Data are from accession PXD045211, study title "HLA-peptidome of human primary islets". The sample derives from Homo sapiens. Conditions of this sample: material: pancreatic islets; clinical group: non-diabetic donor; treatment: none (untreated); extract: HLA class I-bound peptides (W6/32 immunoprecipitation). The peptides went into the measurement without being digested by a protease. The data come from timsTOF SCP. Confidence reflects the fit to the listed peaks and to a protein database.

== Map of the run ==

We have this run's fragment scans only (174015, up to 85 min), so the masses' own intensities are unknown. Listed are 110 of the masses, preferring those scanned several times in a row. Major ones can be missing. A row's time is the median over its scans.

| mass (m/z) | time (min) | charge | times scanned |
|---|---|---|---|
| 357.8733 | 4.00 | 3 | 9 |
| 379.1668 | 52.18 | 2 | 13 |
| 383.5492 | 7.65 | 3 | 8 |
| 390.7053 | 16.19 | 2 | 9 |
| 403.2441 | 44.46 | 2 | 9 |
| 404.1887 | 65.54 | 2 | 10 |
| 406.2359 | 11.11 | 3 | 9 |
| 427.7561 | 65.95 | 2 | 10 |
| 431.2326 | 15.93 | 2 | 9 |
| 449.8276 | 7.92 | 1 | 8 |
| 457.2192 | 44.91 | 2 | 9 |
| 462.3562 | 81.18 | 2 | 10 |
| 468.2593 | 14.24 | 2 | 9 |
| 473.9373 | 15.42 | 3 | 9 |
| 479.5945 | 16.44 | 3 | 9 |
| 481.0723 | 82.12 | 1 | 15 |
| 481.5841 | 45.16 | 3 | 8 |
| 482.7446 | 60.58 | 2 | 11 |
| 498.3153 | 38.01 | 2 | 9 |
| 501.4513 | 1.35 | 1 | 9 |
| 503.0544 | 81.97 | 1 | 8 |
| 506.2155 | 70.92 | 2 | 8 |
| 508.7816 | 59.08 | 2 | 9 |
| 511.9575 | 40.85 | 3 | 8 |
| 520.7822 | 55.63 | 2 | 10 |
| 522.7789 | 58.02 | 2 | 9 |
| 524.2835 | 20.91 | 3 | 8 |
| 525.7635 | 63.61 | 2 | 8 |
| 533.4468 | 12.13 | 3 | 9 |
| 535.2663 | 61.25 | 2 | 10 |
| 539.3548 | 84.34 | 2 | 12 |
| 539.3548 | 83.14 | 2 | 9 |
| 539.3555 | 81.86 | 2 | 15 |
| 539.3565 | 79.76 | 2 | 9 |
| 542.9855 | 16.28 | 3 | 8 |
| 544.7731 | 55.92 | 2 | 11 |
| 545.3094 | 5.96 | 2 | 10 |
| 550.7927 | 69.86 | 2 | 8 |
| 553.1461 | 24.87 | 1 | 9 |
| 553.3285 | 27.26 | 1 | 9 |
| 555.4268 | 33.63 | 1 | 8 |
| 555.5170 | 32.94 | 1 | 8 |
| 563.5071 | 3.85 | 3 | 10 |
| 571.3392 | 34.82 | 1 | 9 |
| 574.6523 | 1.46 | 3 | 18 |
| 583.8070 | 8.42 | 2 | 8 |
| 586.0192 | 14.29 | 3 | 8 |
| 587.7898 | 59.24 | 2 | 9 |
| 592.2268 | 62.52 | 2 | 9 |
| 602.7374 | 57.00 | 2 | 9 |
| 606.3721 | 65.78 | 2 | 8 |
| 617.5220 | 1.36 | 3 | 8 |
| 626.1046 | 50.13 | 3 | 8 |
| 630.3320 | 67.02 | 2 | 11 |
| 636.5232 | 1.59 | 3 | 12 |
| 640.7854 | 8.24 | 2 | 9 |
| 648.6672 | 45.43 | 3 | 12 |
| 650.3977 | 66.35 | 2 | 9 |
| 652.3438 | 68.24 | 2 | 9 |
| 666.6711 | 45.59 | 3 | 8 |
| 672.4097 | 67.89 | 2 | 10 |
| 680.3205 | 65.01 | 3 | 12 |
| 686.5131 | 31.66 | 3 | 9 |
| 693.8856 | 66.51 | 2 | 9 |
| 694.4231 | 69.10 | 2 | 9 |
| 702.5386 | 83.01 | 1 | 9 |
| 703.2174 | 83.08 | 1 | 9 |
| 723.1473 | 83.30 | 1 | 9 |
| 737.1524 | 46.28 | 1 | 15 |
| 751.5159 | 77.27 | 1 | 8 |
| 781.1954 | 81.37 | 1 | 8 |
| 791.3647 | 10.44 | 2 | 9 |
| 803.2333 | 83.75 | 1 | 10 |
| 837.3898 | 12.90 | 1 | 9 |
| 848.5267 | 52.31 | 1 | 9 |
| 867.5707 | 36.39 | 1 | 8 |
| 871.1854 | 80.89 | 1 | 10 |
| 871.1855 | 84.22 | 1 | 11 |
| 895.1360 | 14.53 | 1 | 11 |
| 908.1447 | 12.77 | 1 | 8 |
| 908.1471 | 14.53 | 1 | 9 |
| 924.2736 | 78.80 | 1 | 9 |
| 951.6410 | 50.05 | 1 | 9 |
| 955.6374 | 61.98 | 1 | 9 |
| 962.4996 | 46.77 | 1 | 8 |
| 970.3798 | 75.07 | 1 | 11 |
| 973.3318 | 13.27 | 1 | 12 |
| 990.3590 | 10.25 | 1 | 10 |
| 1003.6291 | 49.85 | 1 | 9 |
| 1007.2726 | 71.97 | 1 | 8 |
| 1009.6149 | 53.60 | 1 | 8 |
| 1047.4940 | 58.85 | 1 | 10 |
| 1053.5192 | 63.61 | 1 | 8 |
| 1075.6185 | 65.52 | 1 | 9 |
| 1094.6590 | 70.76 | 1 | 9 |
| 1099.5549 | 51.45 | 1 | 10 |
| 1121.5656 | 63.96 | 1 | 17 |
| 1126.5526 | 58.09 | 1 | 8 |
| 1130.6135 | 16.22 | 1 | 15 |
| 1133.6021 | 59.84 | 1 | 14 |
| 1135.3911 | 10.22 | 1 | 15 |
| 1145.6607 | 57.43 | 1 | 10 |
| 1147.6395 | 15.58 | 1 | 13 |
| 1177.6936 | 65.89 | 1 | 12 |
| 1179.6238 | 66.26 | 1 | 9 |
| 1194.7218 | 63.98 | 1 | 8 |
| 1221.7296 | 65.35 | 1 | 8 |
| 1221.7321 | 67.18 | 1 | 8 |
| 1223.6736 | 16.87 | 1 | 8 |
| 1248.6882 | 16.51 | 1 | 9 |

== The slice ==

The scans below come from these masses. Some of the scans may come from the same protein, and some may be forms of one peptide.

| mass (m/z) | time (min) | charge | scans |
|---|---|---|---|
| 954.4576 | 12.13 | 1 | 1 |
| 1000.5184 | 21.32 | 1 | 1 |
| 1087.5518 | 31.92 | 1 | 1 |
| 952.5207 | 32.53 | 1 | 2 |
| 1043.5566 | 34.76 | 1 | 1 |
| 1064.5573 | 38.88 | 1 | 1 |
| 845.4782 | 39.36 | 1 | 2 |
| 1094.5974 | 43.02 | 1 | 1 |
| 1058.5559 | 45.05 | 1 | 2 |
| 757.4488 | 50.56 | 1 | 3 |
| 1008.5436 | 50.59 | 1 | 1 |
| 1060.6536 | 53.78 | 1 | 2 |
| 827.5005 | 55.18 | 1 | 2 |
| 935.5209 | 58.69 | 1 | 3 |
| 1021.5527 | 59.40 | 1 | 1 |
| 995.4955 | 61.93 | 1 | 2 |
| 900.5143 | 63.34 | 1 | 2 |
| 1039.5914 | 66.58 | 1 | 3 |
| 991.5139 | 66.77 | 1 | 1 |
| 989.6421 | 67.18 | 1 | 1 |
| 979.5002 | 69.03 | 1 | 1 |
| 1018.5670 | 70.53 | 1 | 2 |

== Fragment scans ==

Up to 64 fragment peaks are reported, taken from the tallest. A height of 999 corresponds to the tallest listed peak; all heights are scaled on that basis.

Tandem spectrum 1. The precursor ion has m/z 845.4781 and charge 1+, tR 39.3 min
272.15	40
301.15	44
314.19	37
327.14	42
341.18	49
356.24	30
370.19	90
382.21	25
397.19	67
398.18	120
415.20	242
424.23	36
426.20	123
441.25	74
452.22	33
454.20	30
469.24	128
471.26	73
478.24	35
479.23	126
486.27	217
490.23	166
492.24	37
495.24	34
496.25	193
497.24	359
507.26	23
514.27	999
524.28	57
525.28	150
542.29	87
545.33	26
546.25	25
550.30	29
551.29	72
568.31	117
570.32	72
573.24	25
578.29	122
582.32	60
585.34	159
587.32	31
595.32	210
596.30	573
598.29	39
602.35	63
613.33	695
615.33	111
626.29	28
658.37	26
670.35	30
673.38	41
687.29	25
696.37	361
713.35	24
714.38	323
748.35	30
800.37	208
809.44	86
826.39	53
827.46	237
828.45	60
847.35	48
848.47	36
Peak identities: b4 at 301.15, b5 at 415.20, a6 at 486.27, b6-H2O at 496.25, b6-NH3 at 497.24, b6 at 514.27, y5 at 545.33, a7 at 585.34, b7-H2O at 595.32, b7-NH3 at 596.30, y6 at 602.35, b7 at 613.33, y7 at 673.38, b8-H2O at 696.37, b8 at 714.38, p-H2O at 827.46, p-NH3 at 828.45
Putative peptide: ATAGNVVTL, 99%
Protein: Syntenin-2 (SDCBP2, Q9H190)

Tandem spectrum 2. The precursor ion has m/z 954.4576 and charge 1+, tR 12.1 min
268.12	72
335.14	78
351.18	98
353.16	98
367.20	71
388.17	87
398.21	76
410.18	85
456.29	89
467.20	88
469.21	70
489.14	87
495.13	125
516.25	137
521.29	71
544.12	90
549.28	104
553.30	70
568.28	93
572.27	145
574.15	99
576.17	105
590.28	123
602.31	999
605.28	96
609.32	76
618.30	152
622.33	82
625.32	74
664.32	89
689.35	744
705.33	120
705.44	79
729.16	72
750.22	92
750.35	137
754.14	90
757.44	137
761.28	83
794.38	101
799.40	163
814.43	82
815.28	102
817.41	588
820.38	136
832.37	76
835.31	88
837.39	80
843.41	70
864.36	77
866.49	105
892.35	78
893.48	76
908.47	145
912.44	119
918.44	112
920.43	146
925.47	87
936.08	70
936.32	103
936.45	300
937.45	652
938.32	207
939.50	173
Peak identities: b3 at 353.16, internal PVSN at 398.21, b5 at 549.28, y6 at 602.31, b6-H2O at 618.30, y7 at 689.35, b7 at 750.35, y8-H2O at 799.40, y8 at 817.41, b8 at 837.39, p-H2O at 936.45, p-NH3 at 937.45
Putative peptide: HQSPVSNSV, 90%
Protein: O(6)-methylguanine-induced apoptosis 2 (STPG1, Q5TH74)

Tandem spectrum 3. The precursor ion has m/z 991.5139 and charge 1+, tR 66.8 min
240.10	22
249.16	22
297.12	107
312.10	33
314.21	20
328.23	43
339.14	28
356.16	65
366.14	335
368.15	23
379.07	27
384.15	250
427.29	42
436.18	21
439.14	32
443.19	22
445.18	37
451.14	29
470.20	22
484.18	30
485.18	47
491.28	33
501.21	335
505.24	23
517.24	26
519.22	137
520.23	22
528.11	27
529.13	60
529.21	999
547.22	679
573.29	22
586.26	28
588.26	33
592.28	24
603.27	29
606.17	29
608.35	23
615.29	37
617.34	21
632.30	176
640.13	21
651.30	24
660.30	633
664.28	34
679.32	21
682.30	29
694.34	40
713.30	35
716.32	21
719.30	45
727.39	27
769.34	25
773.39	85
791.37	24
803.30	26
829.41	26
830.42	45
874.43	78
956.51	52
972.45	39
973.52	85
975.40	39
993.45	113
Peak identities: b2 at 240.10, b3 at 297.12, y3-H2O at 314.21, internal ILT at 328.23, a4 at 356.16, b4-H2O at 366.14, b4 at 384.15, y4-H2O at 427.29, internal QGSY at 436.18, internal YILT at 491.28, a5 at 519.22, a5 isotope at 520.23, b5-H2O at 529.21, b5 at 547.22, a6 at 632.30, b6 at 660.30, b7 at 773.39, b8 at 874.43, p-H2O at 973.52
Putative peptide: [Gln->pyro-Glu]-QQGSYILTV, 99%
Protein: Nesprin-1 (SYNE1, Q8NF91)

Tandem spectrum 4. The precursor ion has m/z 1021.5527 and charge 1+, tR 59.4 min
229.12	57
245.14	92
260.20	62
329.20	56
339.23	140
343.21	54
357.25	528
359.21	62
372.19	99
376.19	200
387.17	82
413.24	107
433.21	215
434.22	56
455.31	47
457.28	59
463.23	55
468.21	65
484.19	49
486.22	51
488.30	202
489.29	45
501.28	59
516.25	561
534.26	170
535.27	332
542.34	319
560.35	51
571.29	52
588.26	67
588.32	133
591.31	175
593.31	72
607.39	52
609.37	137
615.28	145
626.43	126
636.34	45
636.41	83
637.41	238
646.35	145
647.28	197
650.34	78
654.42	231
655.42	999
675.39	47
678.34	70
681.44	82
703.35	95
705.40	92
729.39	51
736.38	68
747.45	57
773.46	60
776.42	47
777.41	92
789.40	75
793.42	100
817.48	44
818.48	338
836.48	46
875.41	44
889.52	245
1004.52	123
Peak identities: b2 at 229.12, y3 at 357.25, b3 at 376.19, b4 at 463.23, y4 at 488.30, b5-H2O at 516.25, b5 at 534.26, y6 at 646.35, b6-H2O at 647.28, y7-NH3 at 776.42, y7 at 793.42, b8 at 875.41, p-NH3 at 1004.52
Putative peptide: LDFSAMLPK, 90%; alternatively LDFSAMPLK, 5%
Two adjacent residues could be the other way round.
Protein: RNA-binding protein 44 (RBM44, Q6ZP01)

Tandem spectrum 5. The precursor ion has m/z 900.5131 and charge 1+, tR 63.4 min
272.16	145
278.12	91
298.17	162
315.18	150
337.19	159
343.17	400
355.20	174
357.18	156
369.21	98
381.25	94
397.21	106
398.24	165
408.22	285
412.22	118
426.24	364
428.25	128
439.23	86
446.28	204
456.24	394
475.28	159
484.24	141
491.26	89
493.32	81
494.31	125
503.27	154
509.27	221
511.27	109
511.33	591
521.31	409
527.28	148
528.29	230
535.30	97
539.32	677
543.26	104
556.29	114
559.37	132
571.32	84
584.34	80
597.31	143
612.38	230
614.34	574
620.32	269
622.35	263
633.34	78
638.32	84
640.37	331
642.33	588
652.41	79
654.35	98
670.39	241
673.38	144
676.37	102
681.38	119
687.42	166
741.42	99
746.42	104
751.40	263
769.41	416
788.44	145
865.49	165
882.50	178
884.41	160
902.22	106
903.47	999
Peak identities: internal LSA at 272.16, b4-H2O at 337.19, b4 at 355.20, internal PLSA at 369.21, a5 at 398.24, b5-H2O at 408.22, b5 at 426.24, y4 at 475.28, a6 at 511.33, b6-H2O at 521.31, y5-H2O at 528.29, b6 at 539.32, a7 at 612.38, b7-H2O at 622.35, y6 at 633.34, b7 at 640.37, a8 at 741.42, y7 at 746.42, b8-H2O at 751.40, b8 at 769.41, p-H2O at 882.50
Putative peptide: GPLSALTEL, 98%
Protein: Vesicle transport protein SEC20 (BNIP1, Q12981)

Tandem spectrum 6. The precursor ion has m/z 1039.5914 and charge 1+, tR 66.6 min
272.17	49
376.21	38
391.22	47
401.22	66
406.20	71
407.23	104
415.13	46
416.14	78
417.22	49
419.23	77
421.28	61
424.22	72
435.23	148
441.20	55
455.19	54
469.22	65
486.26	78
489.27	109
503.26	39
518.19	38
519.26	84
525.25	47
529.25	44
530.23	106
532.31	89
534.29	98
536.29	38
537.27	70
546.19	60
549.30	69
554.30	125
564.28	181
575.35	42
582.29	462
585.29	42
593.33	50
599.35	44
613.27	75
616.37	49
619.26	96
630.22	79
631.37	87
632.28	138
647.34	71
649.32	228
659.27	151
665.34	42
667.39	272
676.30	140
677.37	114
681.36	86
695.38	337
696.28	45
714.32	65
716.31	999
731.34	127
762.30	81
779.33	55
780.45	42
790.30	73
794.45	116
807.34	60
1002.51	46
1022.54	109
Peak identities: b4-H2O at 401.22, b4 at 419.23, internal FLY at 424.22, a5 at 554.30, b5-H2O at 564.28, b5 at 582.29, a6 at 667.39, b6-H2O at 677.37, b6 at 695.38, b7 at 794.45, p-NH3 at 1022.54
Putative peptide: TGFLYLVNL, 75%; alternatively FIYTGIVNI, 15%
The fragments do not clearly separate these candidates.

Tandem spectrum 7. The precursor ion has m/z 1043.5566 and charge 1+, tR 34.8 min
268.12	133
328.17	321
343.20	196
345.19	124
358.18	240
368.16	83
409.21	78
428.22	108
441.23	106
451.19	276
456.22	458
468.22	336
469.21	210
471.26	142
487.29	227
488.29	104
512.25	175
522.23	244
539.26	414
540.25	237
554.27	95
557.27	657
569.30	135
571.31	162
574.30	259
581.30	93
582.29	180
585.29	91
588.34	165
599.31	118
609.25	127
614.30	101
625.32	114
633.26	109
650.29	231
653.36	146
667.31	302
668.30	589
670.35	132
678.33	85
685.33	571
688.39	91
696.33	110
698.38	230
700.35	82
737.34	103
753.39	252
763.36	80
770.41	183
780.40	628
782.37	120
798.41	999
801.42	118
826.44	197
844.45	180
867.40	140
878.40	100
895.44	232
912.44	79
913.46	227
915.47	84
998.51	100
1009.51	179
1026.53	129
Peak identities: b3 at 328.17, internal TQL at 343.20, internal QQT at 358.18, a4 at 428.22, b4 at 456.22, internal QTQL at 471.26, y4 at 487.29, y4 isotope at 488.29, b5-H2O at 539.26, b5-NH3 at 540.25, b5 at 557.27, y5-NH3 at 571.31, y5 at 588.34, b6-H2O at 667.31, b6-NH3 at 668.30, b6 at 685.33, y6-H2O at 698.38, a7 at 770.41, b7-H2O at 780.40, b7 at 798.41, y7-H2O at 826.44, y7 at 844.45, b8-NH3 at 895.44, b8 at 912.44, p-NH3 at 1026.53
Putative peptide: AQQQTQLNL, 99%
Protein: Fatty acid synthase (FASN, P49327)

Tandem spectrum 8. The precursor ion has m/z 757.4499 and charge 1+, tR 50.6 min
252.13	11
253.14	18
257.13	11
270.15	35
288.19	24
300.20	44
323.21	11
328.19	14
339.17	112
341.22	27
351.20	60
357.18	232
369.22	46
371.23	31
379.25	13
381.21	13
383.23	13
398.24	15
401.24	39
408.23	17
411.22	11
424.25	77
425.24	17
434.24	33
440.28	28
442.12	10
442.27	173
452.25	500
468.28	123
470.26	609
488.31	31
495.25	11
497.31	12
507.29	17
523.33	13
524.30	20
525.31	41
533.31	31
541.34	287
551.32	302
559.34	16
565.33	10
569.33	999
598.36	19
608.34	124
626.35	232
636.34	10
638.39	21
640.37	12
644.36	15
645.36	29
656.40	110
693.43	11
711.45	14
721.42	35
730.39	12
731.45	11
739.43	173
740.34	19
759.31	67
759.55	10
Peak identities: b3 at 270.15, y3 at 288.19, internal SLV at 300.20, b4-H2O at 339.17, b4 at 357.18, internal PASL at 369.22, internal ASLV at 371.23, a5 at 442.27, b5-H2O at 452.25, internal PASLV at 468.28, b5 at 470.26, y5 at 488.31, internal PASLVG at 525.31, y6-H2O at 541.34, b6-H2O at 551.32, y6 at 559.34, b6 at 569.33, a7 at 598.36, b7-H2O at 608.34, b7 at 626.35, y7-H2O at 638.39, y7 at 656.40, p-H2O at 739.43
Putative peptide: TPASLVGL, 98%
Protein: Syntenin-2 (SDCBP2, Q9H190)

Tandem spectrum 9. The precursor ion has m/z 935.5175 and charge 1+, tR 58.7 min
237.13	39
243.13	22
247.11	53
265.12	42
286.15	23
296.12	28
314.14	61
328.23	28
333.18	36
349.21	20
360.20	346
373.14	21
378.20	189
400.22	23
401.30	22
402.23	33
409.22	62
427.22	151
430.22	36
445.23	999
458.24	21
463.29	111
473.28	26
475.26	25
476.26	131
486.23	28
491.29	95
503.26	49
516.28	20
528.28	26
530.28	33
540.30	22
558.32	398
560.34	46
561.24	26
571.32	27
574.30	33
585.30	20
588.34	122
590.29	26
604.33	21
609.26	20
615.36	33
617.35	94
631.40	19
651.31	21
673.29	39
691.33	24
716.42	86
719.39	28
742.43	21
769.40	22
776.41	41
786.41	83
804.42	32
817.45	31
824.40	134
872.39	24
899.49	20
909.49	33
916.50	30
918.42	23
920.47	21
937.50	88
Peak identities: a2 at 237.13, b2 at 265.12, internal TIL at 328.23, b3 at 378.20, y4-H2O at 427.22, y4 at 445.23, a4 at 463.29, b4-H2O at 473.28, b4 at 491.29, y5-H2O at 540.30, y5 at 558.32, b5 at 588.34, b7-H2O at 786.41, b7 at 804.42
Putative peptide: YTILPSEL, 99%
Protein: Nesprin-1 (SYNE1, Q8NF91)

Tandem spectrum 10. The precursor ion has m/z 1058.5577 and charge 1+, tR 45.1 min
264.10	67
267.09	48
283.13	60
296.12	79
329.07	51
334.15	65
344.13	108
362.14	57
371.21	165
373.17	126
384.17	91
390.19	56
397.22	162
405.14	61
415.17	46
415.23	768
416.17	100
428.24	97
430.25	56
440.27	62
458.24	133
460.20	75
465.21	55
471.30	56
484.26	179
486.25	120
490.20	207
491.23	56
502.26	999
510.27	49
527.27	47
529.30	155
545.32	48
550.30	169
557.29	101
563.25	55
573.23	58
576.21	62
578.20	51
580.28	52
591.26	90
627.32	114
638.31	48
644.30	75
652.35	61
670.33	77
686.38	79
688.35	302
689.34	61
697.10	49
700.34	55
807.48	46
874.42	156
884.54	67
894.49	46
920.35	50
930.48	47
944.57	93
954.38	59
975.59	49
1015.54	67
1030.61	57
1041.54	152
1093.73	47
Peak identities: b3 at 371.21, internal WW at 373.17, y4-H2O at 397.22, y4 at 415.23, internal WWS at 460.20, y5-H2O at 484.26, internal LWW at 486.25, y5 at 502.26, a4 at 529.30, b4 at 557.29, y6-H2O at 670.33, y6 at 688.35, y7 at 874.42, p-NH3 at 1041.54
Putative peptide: ALWWSPNGK, 99%
Protein: Prolyl endopeptidase FAP (FAP, Q12884)

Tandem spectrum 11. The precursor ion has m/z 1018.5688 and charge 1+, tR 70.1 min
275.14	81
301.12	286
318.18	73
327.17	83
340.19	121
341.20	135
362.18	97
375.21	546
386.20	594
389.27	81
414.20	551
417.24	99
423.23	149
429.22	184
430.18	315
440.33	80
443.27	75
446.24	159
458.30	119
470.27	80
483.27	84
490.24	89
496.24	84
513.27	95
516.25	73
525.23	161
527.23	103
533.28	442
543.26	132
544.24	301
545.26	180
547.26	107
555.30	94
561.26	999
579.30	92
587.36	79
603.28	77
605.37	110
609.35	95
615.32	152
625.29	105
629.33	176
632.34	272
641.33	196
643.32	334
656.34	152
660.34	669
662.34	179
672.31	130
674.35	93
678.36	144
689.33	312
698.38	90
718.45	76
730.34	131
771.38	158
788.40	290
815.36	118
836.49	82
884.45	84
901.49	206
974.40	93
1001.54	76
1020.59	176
Peak identities: b3 at 301.12, internal GLF at 318.18, internal FVQ at 375.21, a4 at 386.20, b4 at 414.20, internal QGLF at 446.24, y4 at 458.30, a5 at 533.28, b5-H2O at 543.26, b5-NH3 at 544.24, b5-NH3 isotope at 545.26, b5 at 561.26, y5 at 605.37, a6 at 632.34, b6-NH3 at 643.32, b6 at 660.34, y6 at 718.45, b7-NH3 at 771.38, b7 at 788.40, b8-NH3 at 884.45, b8 at 901.49, p-NH3 at 1001.54
Putative peptide: DQGLFVQLV, 98%
Protein: Syntenin-2 (SDCBP2, Q9H190)

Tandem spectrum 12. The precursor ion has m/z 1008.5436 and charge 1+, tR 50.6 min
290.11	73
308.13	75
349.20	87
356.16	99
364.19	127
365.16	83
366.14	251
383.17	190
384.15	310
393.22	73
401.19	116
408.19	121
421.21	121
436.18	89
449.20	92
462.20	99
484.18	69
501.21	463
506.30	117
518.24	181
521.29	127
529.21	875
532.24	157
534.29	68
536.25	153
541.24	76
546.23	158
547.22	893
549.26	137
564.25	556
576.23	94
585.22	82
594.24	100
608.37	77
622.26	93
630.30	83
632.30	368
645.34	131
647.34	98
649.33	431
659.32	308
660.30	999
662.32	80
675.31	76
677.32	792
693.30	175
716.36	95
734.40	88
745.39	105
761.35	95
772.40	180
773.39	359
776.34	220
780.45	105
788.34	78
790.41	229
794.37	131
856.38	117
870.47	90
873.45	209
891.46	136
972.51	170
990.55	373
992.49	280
Compared with scan 3, this peptide measures about 17.03 Da heavier. Moved by the same mass: that scan's b4 to 401.19, b5 to 564.25, b6 to 677.32, b7 to 790.41, b8 to 891.46.
Peak identities: internal GSY-H2O at 290.11, internal GSY at 308.13, internal SYI at 364.19, b4-H2O at 383.17, b4-NH3 at 384.15, b4 at 401.19, internal GSYI at 421.21, internal QGSY at 436.18, a5 at 536.25, b5-H2O at 546.23, b5-NH3 at 547.22, b5 at 564.25, y5 at 608.37, a6 at 649.33, b6-H2O at 659.32, b6-NH3 at 660.30, b6 at 677.32, y7-H2O at 734.40, b7-H2O at 772.40, b7-NH3 at 773.39, b7 at 790.41, b8-H2O at 873.45, b8 at 891.46, p-H2O at 990.55
Putative peptide: QQGSYILTV, 99%
Protein: Nesprin-1 (SYNE1, Q8NF91)

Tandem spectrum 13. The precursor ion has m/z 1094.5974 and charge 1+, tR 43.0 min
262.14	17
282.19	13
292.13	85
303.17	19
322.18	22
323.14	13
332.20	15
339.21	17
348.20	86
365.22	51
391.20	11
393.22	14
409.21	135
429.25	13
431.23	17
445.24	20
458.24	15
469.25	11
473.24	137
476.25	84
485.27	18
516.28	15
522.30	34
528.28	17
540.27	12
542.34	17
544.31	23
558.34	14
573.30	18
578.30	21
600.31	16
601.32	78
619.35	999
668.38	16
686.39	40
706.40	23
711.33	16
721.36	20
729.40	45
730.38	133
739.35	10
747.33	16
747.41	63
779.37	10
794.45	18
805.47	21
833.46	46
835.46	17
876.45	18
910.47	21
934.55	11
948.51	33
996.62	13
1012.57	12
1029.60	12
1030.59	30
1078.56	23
Peak identities: y2 at 262.14, internal YQ at 292.13, internal QPL at 339.21, b3 at 348.20, y3-H2O at 391.20, y3 at 409.21, b4-H2O at 458.24, internal PLFD at 473.24, b4 at 476.25, y4 at 522.30, b5 at 573.30, y5 at 619.35, b6-H2O at 668.38, b6 at 686.39, y6-H2O at 729.40, y6-NH3 at 730.38, y6 at 747.41, a7 at 805.47, b7 at 833.46, y7 at 910.47, b8 at 948.51
Putative peptide: ALYQPLFDK, 99%
Protein: Nucleosome assembly protein 1-like 4 (NAP1L4, Q99733)

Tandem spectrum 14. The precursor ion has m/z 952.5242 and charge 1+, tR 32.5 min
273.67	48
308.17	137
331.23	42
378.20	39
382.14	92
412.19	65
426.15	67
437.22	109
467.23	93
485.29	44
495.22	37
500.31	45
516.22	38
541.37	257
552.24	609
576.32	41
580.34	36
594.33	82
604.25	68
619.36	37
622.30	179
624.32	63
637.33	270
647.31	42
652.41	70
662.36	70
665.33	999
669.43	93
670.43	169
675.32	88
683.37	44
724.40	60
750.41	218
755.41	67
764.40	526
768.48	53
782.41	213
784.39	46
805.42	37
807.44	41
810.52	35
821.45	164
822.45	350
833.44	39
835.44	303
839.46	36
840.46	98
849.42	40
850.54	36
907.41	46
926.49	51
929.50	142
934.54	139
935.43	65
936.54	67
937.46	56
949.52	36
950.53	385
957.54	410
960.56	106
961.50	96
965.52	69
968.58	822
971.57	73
Peak identities: b3 at 308.17, internal HED at 382.14, b4 at 437.22, internal HEDI at 495.22, b5 at 552.24, a6 at 637.33, b6-H2O at 647.31, b6 at 665.33, b7 at 764.40, y7 at 782.41, a8 at 807.44, b8 at 835.44
Putative peptide: AVHEDIVAV, 99%
Protein: Exosome complex exonuclease RRP44 (DIS3, Q9Y2L1)

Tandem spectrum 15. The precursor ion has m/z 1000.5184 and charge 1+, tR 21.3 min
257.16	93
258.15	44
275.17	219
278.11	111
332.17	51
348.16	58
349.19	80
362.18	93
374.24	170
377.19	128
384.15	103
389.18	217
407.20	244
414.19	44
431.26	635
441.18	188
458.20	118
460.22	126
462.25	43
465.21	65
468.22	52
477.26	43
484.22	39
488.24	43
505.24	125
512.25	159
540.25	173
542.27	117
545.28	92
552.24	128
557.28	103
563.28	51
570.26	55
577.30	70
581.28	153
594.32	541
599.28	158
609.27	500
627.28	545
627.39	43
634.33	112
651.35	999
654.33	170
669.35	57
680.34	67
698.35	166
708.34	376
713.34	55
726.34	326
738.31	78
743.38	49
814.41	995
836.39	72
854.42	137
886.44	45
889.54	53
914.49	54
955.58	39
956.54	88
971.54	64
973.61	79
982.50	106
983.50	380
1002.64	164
Peak identities: y2-H2O at 257.16, y2 at 275.17, internal GYG at 278.11, y3 at 374.24, internal YGY at 384.15, b4-H2O at 389.18, b4 at 407.20, y4 at 431.26, internal YGYG at 441.18, a5 at 542.27, b5-H2O at 552.24, b5 at 570.26, y5-NH3 at 577.30, y5 at 594.32, a6 at 599.28, b6-H2O at 609.27, b6 at 627.28, y6-NH3 at 634.33, y6 at 651.35, a7 at 698.35, b7-H2O at 708.34, b7 at 726.34, y7 at 814.41, b8-H2O at 836.39, b8 at 854.42, p-H2O at 982.50, p-NH3 at 983.50
Putative peptide: SVYGYGVQK, 99%
Protein: Far upstream element-binding protein 3 (FUBP3, Q96I24)

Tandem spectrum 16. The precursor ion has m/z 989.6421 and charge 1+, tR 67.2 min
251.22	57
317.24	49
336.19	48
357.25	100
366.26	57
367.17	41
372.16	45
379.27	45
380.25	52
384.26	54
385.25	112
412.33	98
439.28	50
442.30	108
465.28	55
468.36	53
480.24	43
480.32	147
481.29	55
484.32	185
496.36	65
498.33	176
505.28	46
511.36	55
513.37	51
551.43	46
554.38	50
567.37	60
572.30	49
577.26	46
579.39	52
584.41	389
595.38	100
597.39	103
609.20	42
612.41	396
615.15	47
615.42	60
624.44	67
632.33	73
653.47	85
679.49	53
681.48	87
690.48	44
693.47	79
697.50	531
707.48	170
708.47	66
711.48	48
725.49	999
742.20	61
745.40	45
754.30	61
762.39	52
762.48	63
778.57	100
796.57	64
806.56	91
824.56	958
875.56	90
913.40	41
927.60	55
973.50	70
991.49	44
Peak identities: internal TLGL at 385.25, b4 at 442.30, a6 at 584.41, b6-NH3 at 595.38, b6 at 612.41, a7 at 697.50, b7-H2O at 707.48, b7-NH3 at 708.47, b7 at 725.49, a8 at 796.57, b8 at 824.56
Putative peptide: KVTLGLLVF, 90%
Protein: FXYD domain-containing ion transport regulator 3 (FXYD3, Q14802)

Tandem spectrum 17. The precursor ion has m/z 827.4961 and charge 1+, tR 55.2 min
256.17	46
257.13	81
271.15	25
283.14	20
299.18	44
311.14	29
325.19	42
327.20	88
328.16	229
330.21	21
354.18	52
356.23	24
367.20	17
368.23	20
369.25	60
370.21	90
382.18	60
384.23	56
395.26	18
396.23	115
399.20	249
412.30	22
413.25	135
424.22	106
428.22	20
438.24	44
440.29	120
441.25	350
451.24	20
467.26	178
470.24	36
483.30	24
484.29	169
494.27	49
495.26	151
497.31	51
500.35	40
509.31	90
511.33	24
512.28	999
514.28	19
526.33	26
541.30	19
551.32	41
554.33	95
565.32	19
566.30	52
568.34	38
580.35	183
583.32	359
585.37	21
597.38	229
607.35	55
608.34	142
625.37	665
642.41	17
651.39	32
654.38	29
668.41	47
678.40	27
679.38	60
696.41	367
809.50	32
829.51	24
Peak identities: internal AAI at 256.17, b3 at 257.13, internal QAA at 271.15, b4-NH3 at 311.14, internal AAIA at 327.20, b4 at 328.16, y4-H2O at 369.25, internal QAAI at 384.23, a5 at 413.25, b5-NH3 at 424.22, b5 at 441.25, a6 at 484.29, b6-H2O at 494.27, b6-NH3 at 495.26, y5 at 500.35, b6 at 512.28, a7 at 597.38, b7-H2O at 607.35, b7-NH3 at 608.34, b7 at 625.37, a8 at 668.41, b8-H2O at 678.40, b8-NH3 at 679.38, b8 at 696.41, p-H2O at 809.50
Putative peptide: GQAAIAIAL, 98%
Protein: Fatty acid synthase (FASN, P49327)

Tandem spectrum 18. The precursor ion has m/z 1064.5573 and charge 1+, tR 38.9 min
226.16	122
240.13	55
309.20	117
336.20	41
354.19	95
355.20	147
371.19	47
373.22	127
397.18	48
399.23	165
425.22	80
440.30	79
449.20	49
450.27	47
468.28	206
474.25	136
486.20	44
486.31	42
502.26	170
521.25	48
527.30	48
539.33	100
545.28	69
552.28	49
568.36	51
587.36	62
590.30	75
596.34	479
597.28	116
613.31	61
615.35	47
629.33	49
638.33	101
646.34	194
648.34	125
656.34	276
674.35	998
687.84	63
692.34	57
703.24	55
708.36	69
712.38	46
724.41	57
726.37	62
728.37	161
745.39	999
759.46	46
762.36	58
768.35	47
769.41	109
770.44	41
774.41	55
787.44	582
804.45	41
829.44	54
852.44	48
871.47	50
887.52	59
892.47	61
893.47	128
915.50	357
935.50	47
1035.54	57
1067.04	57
Peak identities: internal EIQ at 371.19, internal FPK at 373.22, internal PKEI at 468.28, internal FPKE at 502.26, b5-H2O at 527.30, internal PKEIQ at 596.34, y5 at 648.34, b6-H2O at 656.34, b6 at 674.35, y6-NH3 at 728.37, y6 at 745.39, b7 at 787.44, y7 at 892.47, b8 at 915.50
Putative peptide: ATFPKEIQM, 99%
Protein: ATP-dependent RNA helicase DDX3X (DDX3X, O00571) (or a close relative)

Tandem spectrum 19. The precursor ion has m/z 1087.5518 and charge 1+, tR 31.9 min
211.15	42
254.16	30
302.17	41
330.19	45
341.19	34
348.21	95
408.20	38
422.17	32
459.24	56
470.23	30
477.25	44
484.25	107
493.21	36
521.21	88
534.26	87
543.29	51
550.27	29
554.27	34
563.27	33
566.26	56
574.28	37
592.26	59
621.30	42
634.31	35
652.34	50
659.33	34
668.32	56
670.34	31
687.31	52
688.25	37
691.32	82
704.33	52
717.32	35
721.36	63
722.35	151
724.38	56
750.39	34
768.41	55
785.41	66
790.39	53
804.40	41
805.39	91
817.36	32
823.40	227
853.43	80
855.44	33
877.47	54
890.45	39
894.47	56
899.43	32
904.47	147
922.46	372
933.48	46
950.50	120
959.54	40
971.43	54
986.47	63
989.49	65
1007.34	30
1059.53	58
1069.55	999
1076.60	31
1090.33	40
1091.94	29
Peak identities: internal TTV at 302.17, b3 at 348.21, b4 at 477.25, b5 at 534.26, b6 at 621.30, b7-H2O at 704.33, b7 at 722.35, b8-H2O at 805.39, b8 at 823.40, y8 at 853.43, a9 at 894.47, b9-H2O at 904.47, b9 at 922.46, y9 at 950.50, p-H2O at 1069.55
Putative peptide: HPIEGSTTVF, 99%
Protein: Fatty acid synthase (FASN, P49327)

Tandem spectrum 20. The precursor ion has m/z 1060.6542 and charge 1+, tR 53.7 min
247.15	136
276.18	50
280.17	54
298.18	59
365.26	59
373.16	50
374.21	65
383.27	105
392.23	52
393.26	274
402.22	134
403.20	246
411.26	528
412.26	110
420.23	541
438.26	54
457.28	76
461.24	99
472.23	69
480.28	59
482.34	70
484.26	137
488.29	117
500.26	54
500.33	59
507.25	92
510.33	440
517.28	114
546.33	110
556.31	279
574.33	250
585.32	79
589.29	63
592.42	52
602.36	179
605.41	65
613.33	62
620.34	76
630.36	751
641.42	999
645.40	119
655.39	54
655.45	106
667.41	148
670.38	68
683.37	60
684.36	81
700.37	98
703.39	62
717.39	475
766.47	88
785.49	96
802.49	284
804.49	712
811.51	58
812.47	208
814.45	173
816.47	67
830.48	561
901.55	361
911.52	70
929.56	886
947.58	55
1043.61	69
Peak identities: internal PIS-H2O at 280.17, internal PIS at 298.18, internal YPI at 374.21, a3 at 392.23, internal PISL at 411.26, internal PISL isotope at 412.26, b3 at 420.23, internal YPIS at 461.24, b4-NH3 at 500.26, internal PISLV at 510.33, b4 at 517.28, a5 at 602.36, b5-NH3 at 613.33, b5 at 630.36, y6 at 641.42, b6-NH3 at 700.37, b6 at 717.39, a7 at 802.49, y7 at 804.49, b7-H2O at 812.47, b7 at 830.48, a8 at 901.55, b8 at 929.56, p-NH3 at 1043.61
Putative peptide: KQYPISLVL, 99%
Protein: ATP-dependent RNA helicase DDX3X (DDX3X, O00571) (or a close relative)

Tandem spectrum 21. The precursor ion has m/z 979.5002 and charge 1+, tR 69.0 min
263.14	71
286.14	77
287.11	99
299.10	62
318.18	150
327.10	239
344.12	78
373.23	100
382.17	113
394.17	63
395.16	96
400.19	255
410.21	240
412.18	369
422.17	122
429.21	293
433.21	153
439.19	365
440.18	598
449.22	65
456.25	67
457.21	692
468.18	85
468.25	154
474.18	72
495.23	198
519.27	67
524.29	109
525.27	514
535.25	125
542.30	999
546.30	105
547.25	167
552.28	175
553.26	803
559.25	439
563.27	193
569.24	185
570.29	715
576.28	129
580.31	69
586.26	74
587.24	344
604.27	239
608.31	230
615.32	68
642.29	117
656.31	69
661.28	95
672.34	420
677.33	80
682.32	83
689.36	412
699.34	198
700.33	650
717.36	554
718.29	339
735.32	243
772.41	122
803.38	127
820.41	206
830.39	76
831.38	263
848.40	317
Peak identities: y2 at 263.14, internal DGI at 286.14, internal GIF at 318.18, internal GNDG at 344.12, b4-H2O at 382.17, b4 at 400.19, y3 at 410.21, a5 at 429.21, internal DGIF at 433.21, b5-H2O at 439.19, b5-NH3 at 440.18, internal GIFM at 449.22, b5 at 457.21, a6 at 542.30, b6-H2O at 552.28, b6-NH3 at 553.26, b6 at 570.29, y5 at 580.31, y6-H2O at 677.33, a7 at 689.36, b7-H2O at 699.34, b7-NH3 at 700.33, b7 at 717.36, a8 at 820.41, b8-H2O at 830.39, b8-NH3 at 831.38, b8 at 848.40
Putative peptide: IGNDGIFML, 98%
Protein: NEDD4 family-interacting protein 1 (NDFIP1, Q9BT67)

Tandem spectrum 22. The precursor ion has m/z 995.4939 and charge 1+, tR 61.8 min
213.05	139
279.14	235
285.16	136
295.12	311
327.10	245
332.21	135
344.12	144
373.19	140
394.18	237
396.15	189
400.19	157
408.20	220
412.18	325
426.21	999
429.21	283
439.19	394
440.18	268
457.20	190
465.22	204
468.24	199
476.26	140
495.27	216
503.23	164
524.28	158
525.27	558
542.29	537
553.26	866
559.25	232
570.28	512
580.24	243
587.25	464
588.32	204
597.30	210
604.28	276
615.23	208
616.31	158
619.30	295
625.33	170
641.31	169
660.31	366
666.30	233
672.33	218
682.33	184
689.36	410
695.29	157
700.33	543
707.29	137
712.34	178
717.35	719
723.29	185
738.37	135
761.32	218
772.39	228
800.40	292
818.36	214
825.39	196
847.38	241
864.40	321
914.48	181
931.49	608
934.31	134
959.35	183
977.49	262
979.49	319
Against scan 21, the neutral mass is about 15.99 Da heavier. The peaks in common include scan 21's b4, b5, b6 and b7. Moved by the same mass: that scan's b8 to 864.40, y2 to 279.14, y3 to 426.21.
Peak identities: y2 at 279.14, b3 at 285.16, internal GNDG at 344.12, b4 at 400.19, y3-H2O at 408.20, y3 at 426.21, a5 at 429.21, b5-H2O at 439.19, b5-NH3 at 440.18, b5 at 457.20, internal GIFM[Oxidation] at 465.22, a6 at 542.29, b6-NH3 at 553.26, b6 at 570.28, a7 at 689.36, b7-NH3 at 700.33, b7 at 717.35, b8-CH4SO at 800.40, y7 at 825.39, b8-NH3 at 847.38, b8 at 864.40, p-CH4SO at 931.49, p-H2O at 977.49
Putative peptide: IGNDGIFM[Oxidation]L, 98%
Protein: NEDD4 family-interacting protein 1 (NDFIP1, Q9BT67)

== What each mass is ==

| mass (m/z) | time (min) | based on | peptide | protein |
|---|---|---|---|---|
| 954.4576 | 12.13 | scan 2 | HQSPVSNSV | STPG1 |
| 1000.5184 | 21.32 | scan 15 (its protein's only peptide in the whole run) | SVYGYGVQK | FUBP3 (rests on one peptide) |
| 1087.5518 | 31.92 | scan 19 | HPIEGSTTVF | FASN |
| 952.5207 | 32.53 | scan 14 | AVHEDIVAV | DIS3 |
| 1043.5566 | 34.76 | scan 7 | AQQQTQLNL | FASN |
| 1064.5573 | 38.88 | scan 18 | ATFPKEIQM | DDX3X (or a close relative) |
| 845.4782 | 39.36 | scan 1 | ATAGNVVTL | SDCBP2 |
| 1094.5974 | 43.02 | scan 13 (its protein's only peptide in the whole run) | ALYQPLFDK | NAP1L4 (rests on one peptide) |
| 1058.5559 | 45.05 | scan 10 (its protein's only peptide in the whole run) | ALWWSPNGK | FAP (rests on one peptide) |
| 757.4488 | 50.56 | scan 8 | TPASLVGL | SDCBP2 |
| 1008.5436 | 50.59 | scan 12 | QQGSYILTV | SYNE1 |
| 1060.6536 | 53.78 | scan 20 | KQYPISLVL | DDX3X (or a close relative) |
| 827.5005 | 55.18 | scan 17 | GQAAIAIAL | FASN |
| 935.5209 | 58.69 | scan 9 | YTILPSEL | SYNE1 |
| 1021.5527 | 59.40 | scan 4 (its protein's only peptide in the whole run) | LDFSAMLPK | RBM44 (rests on one peptide) |
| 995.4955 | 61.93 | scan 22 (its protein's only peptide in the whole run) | IGNDGIFM[Oxidation]L | NDFIP1 (rests on one peptide) |
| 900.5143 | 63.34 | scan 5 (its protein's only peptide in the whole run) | GPLSALTEL | BNIP1 (rests on one peptide) |
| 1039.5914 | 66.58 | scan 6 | TGFLYLVNL (uncertain) | - |
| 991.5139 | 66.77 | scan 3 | [Gln->pyro-Glu]-QQGSYILTV | SYNE1 |
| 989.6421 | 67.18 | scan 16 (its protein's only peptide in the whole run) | KVTLGLLVF | FXYD3 (rests on one peptide) |
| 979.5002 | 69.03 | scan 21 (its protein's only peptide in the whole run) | IGNDGIFML | NDFIP1 (rests on one peptide) |
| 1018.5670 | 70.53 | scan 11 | DQGLFVQLV | SDCBP2 |

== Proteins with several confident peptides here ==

- Scans 1, 8 and 11: 3 peptides of Syntenin-2 (SDCBP2, Q9H190). These scans cover residues 127-135, 139-146 and 253-261 of its 292 residues.
- Scans 3, 9 and 12: 2 peptides of Nesprin-1 (SYNE1, Q8NF91). These scans cover residues 5389-5396 and 7617-7625 of its 8797 residues.
- Scans 7, 17 and 19: 3 peptides of Fatty acid synthase (FASN, P49327). These scans cover residues 1681-1689, 2211-2219 and 2248-2257 of its 2511 residues.
- Scans 18 and 20: 2 peptides of ATP-dependent RNA helicase DDX3X (DDX3X, O00571). These scans cover residues 264-272 and 383-391 of its 662 residues. Each could also come from a close relative.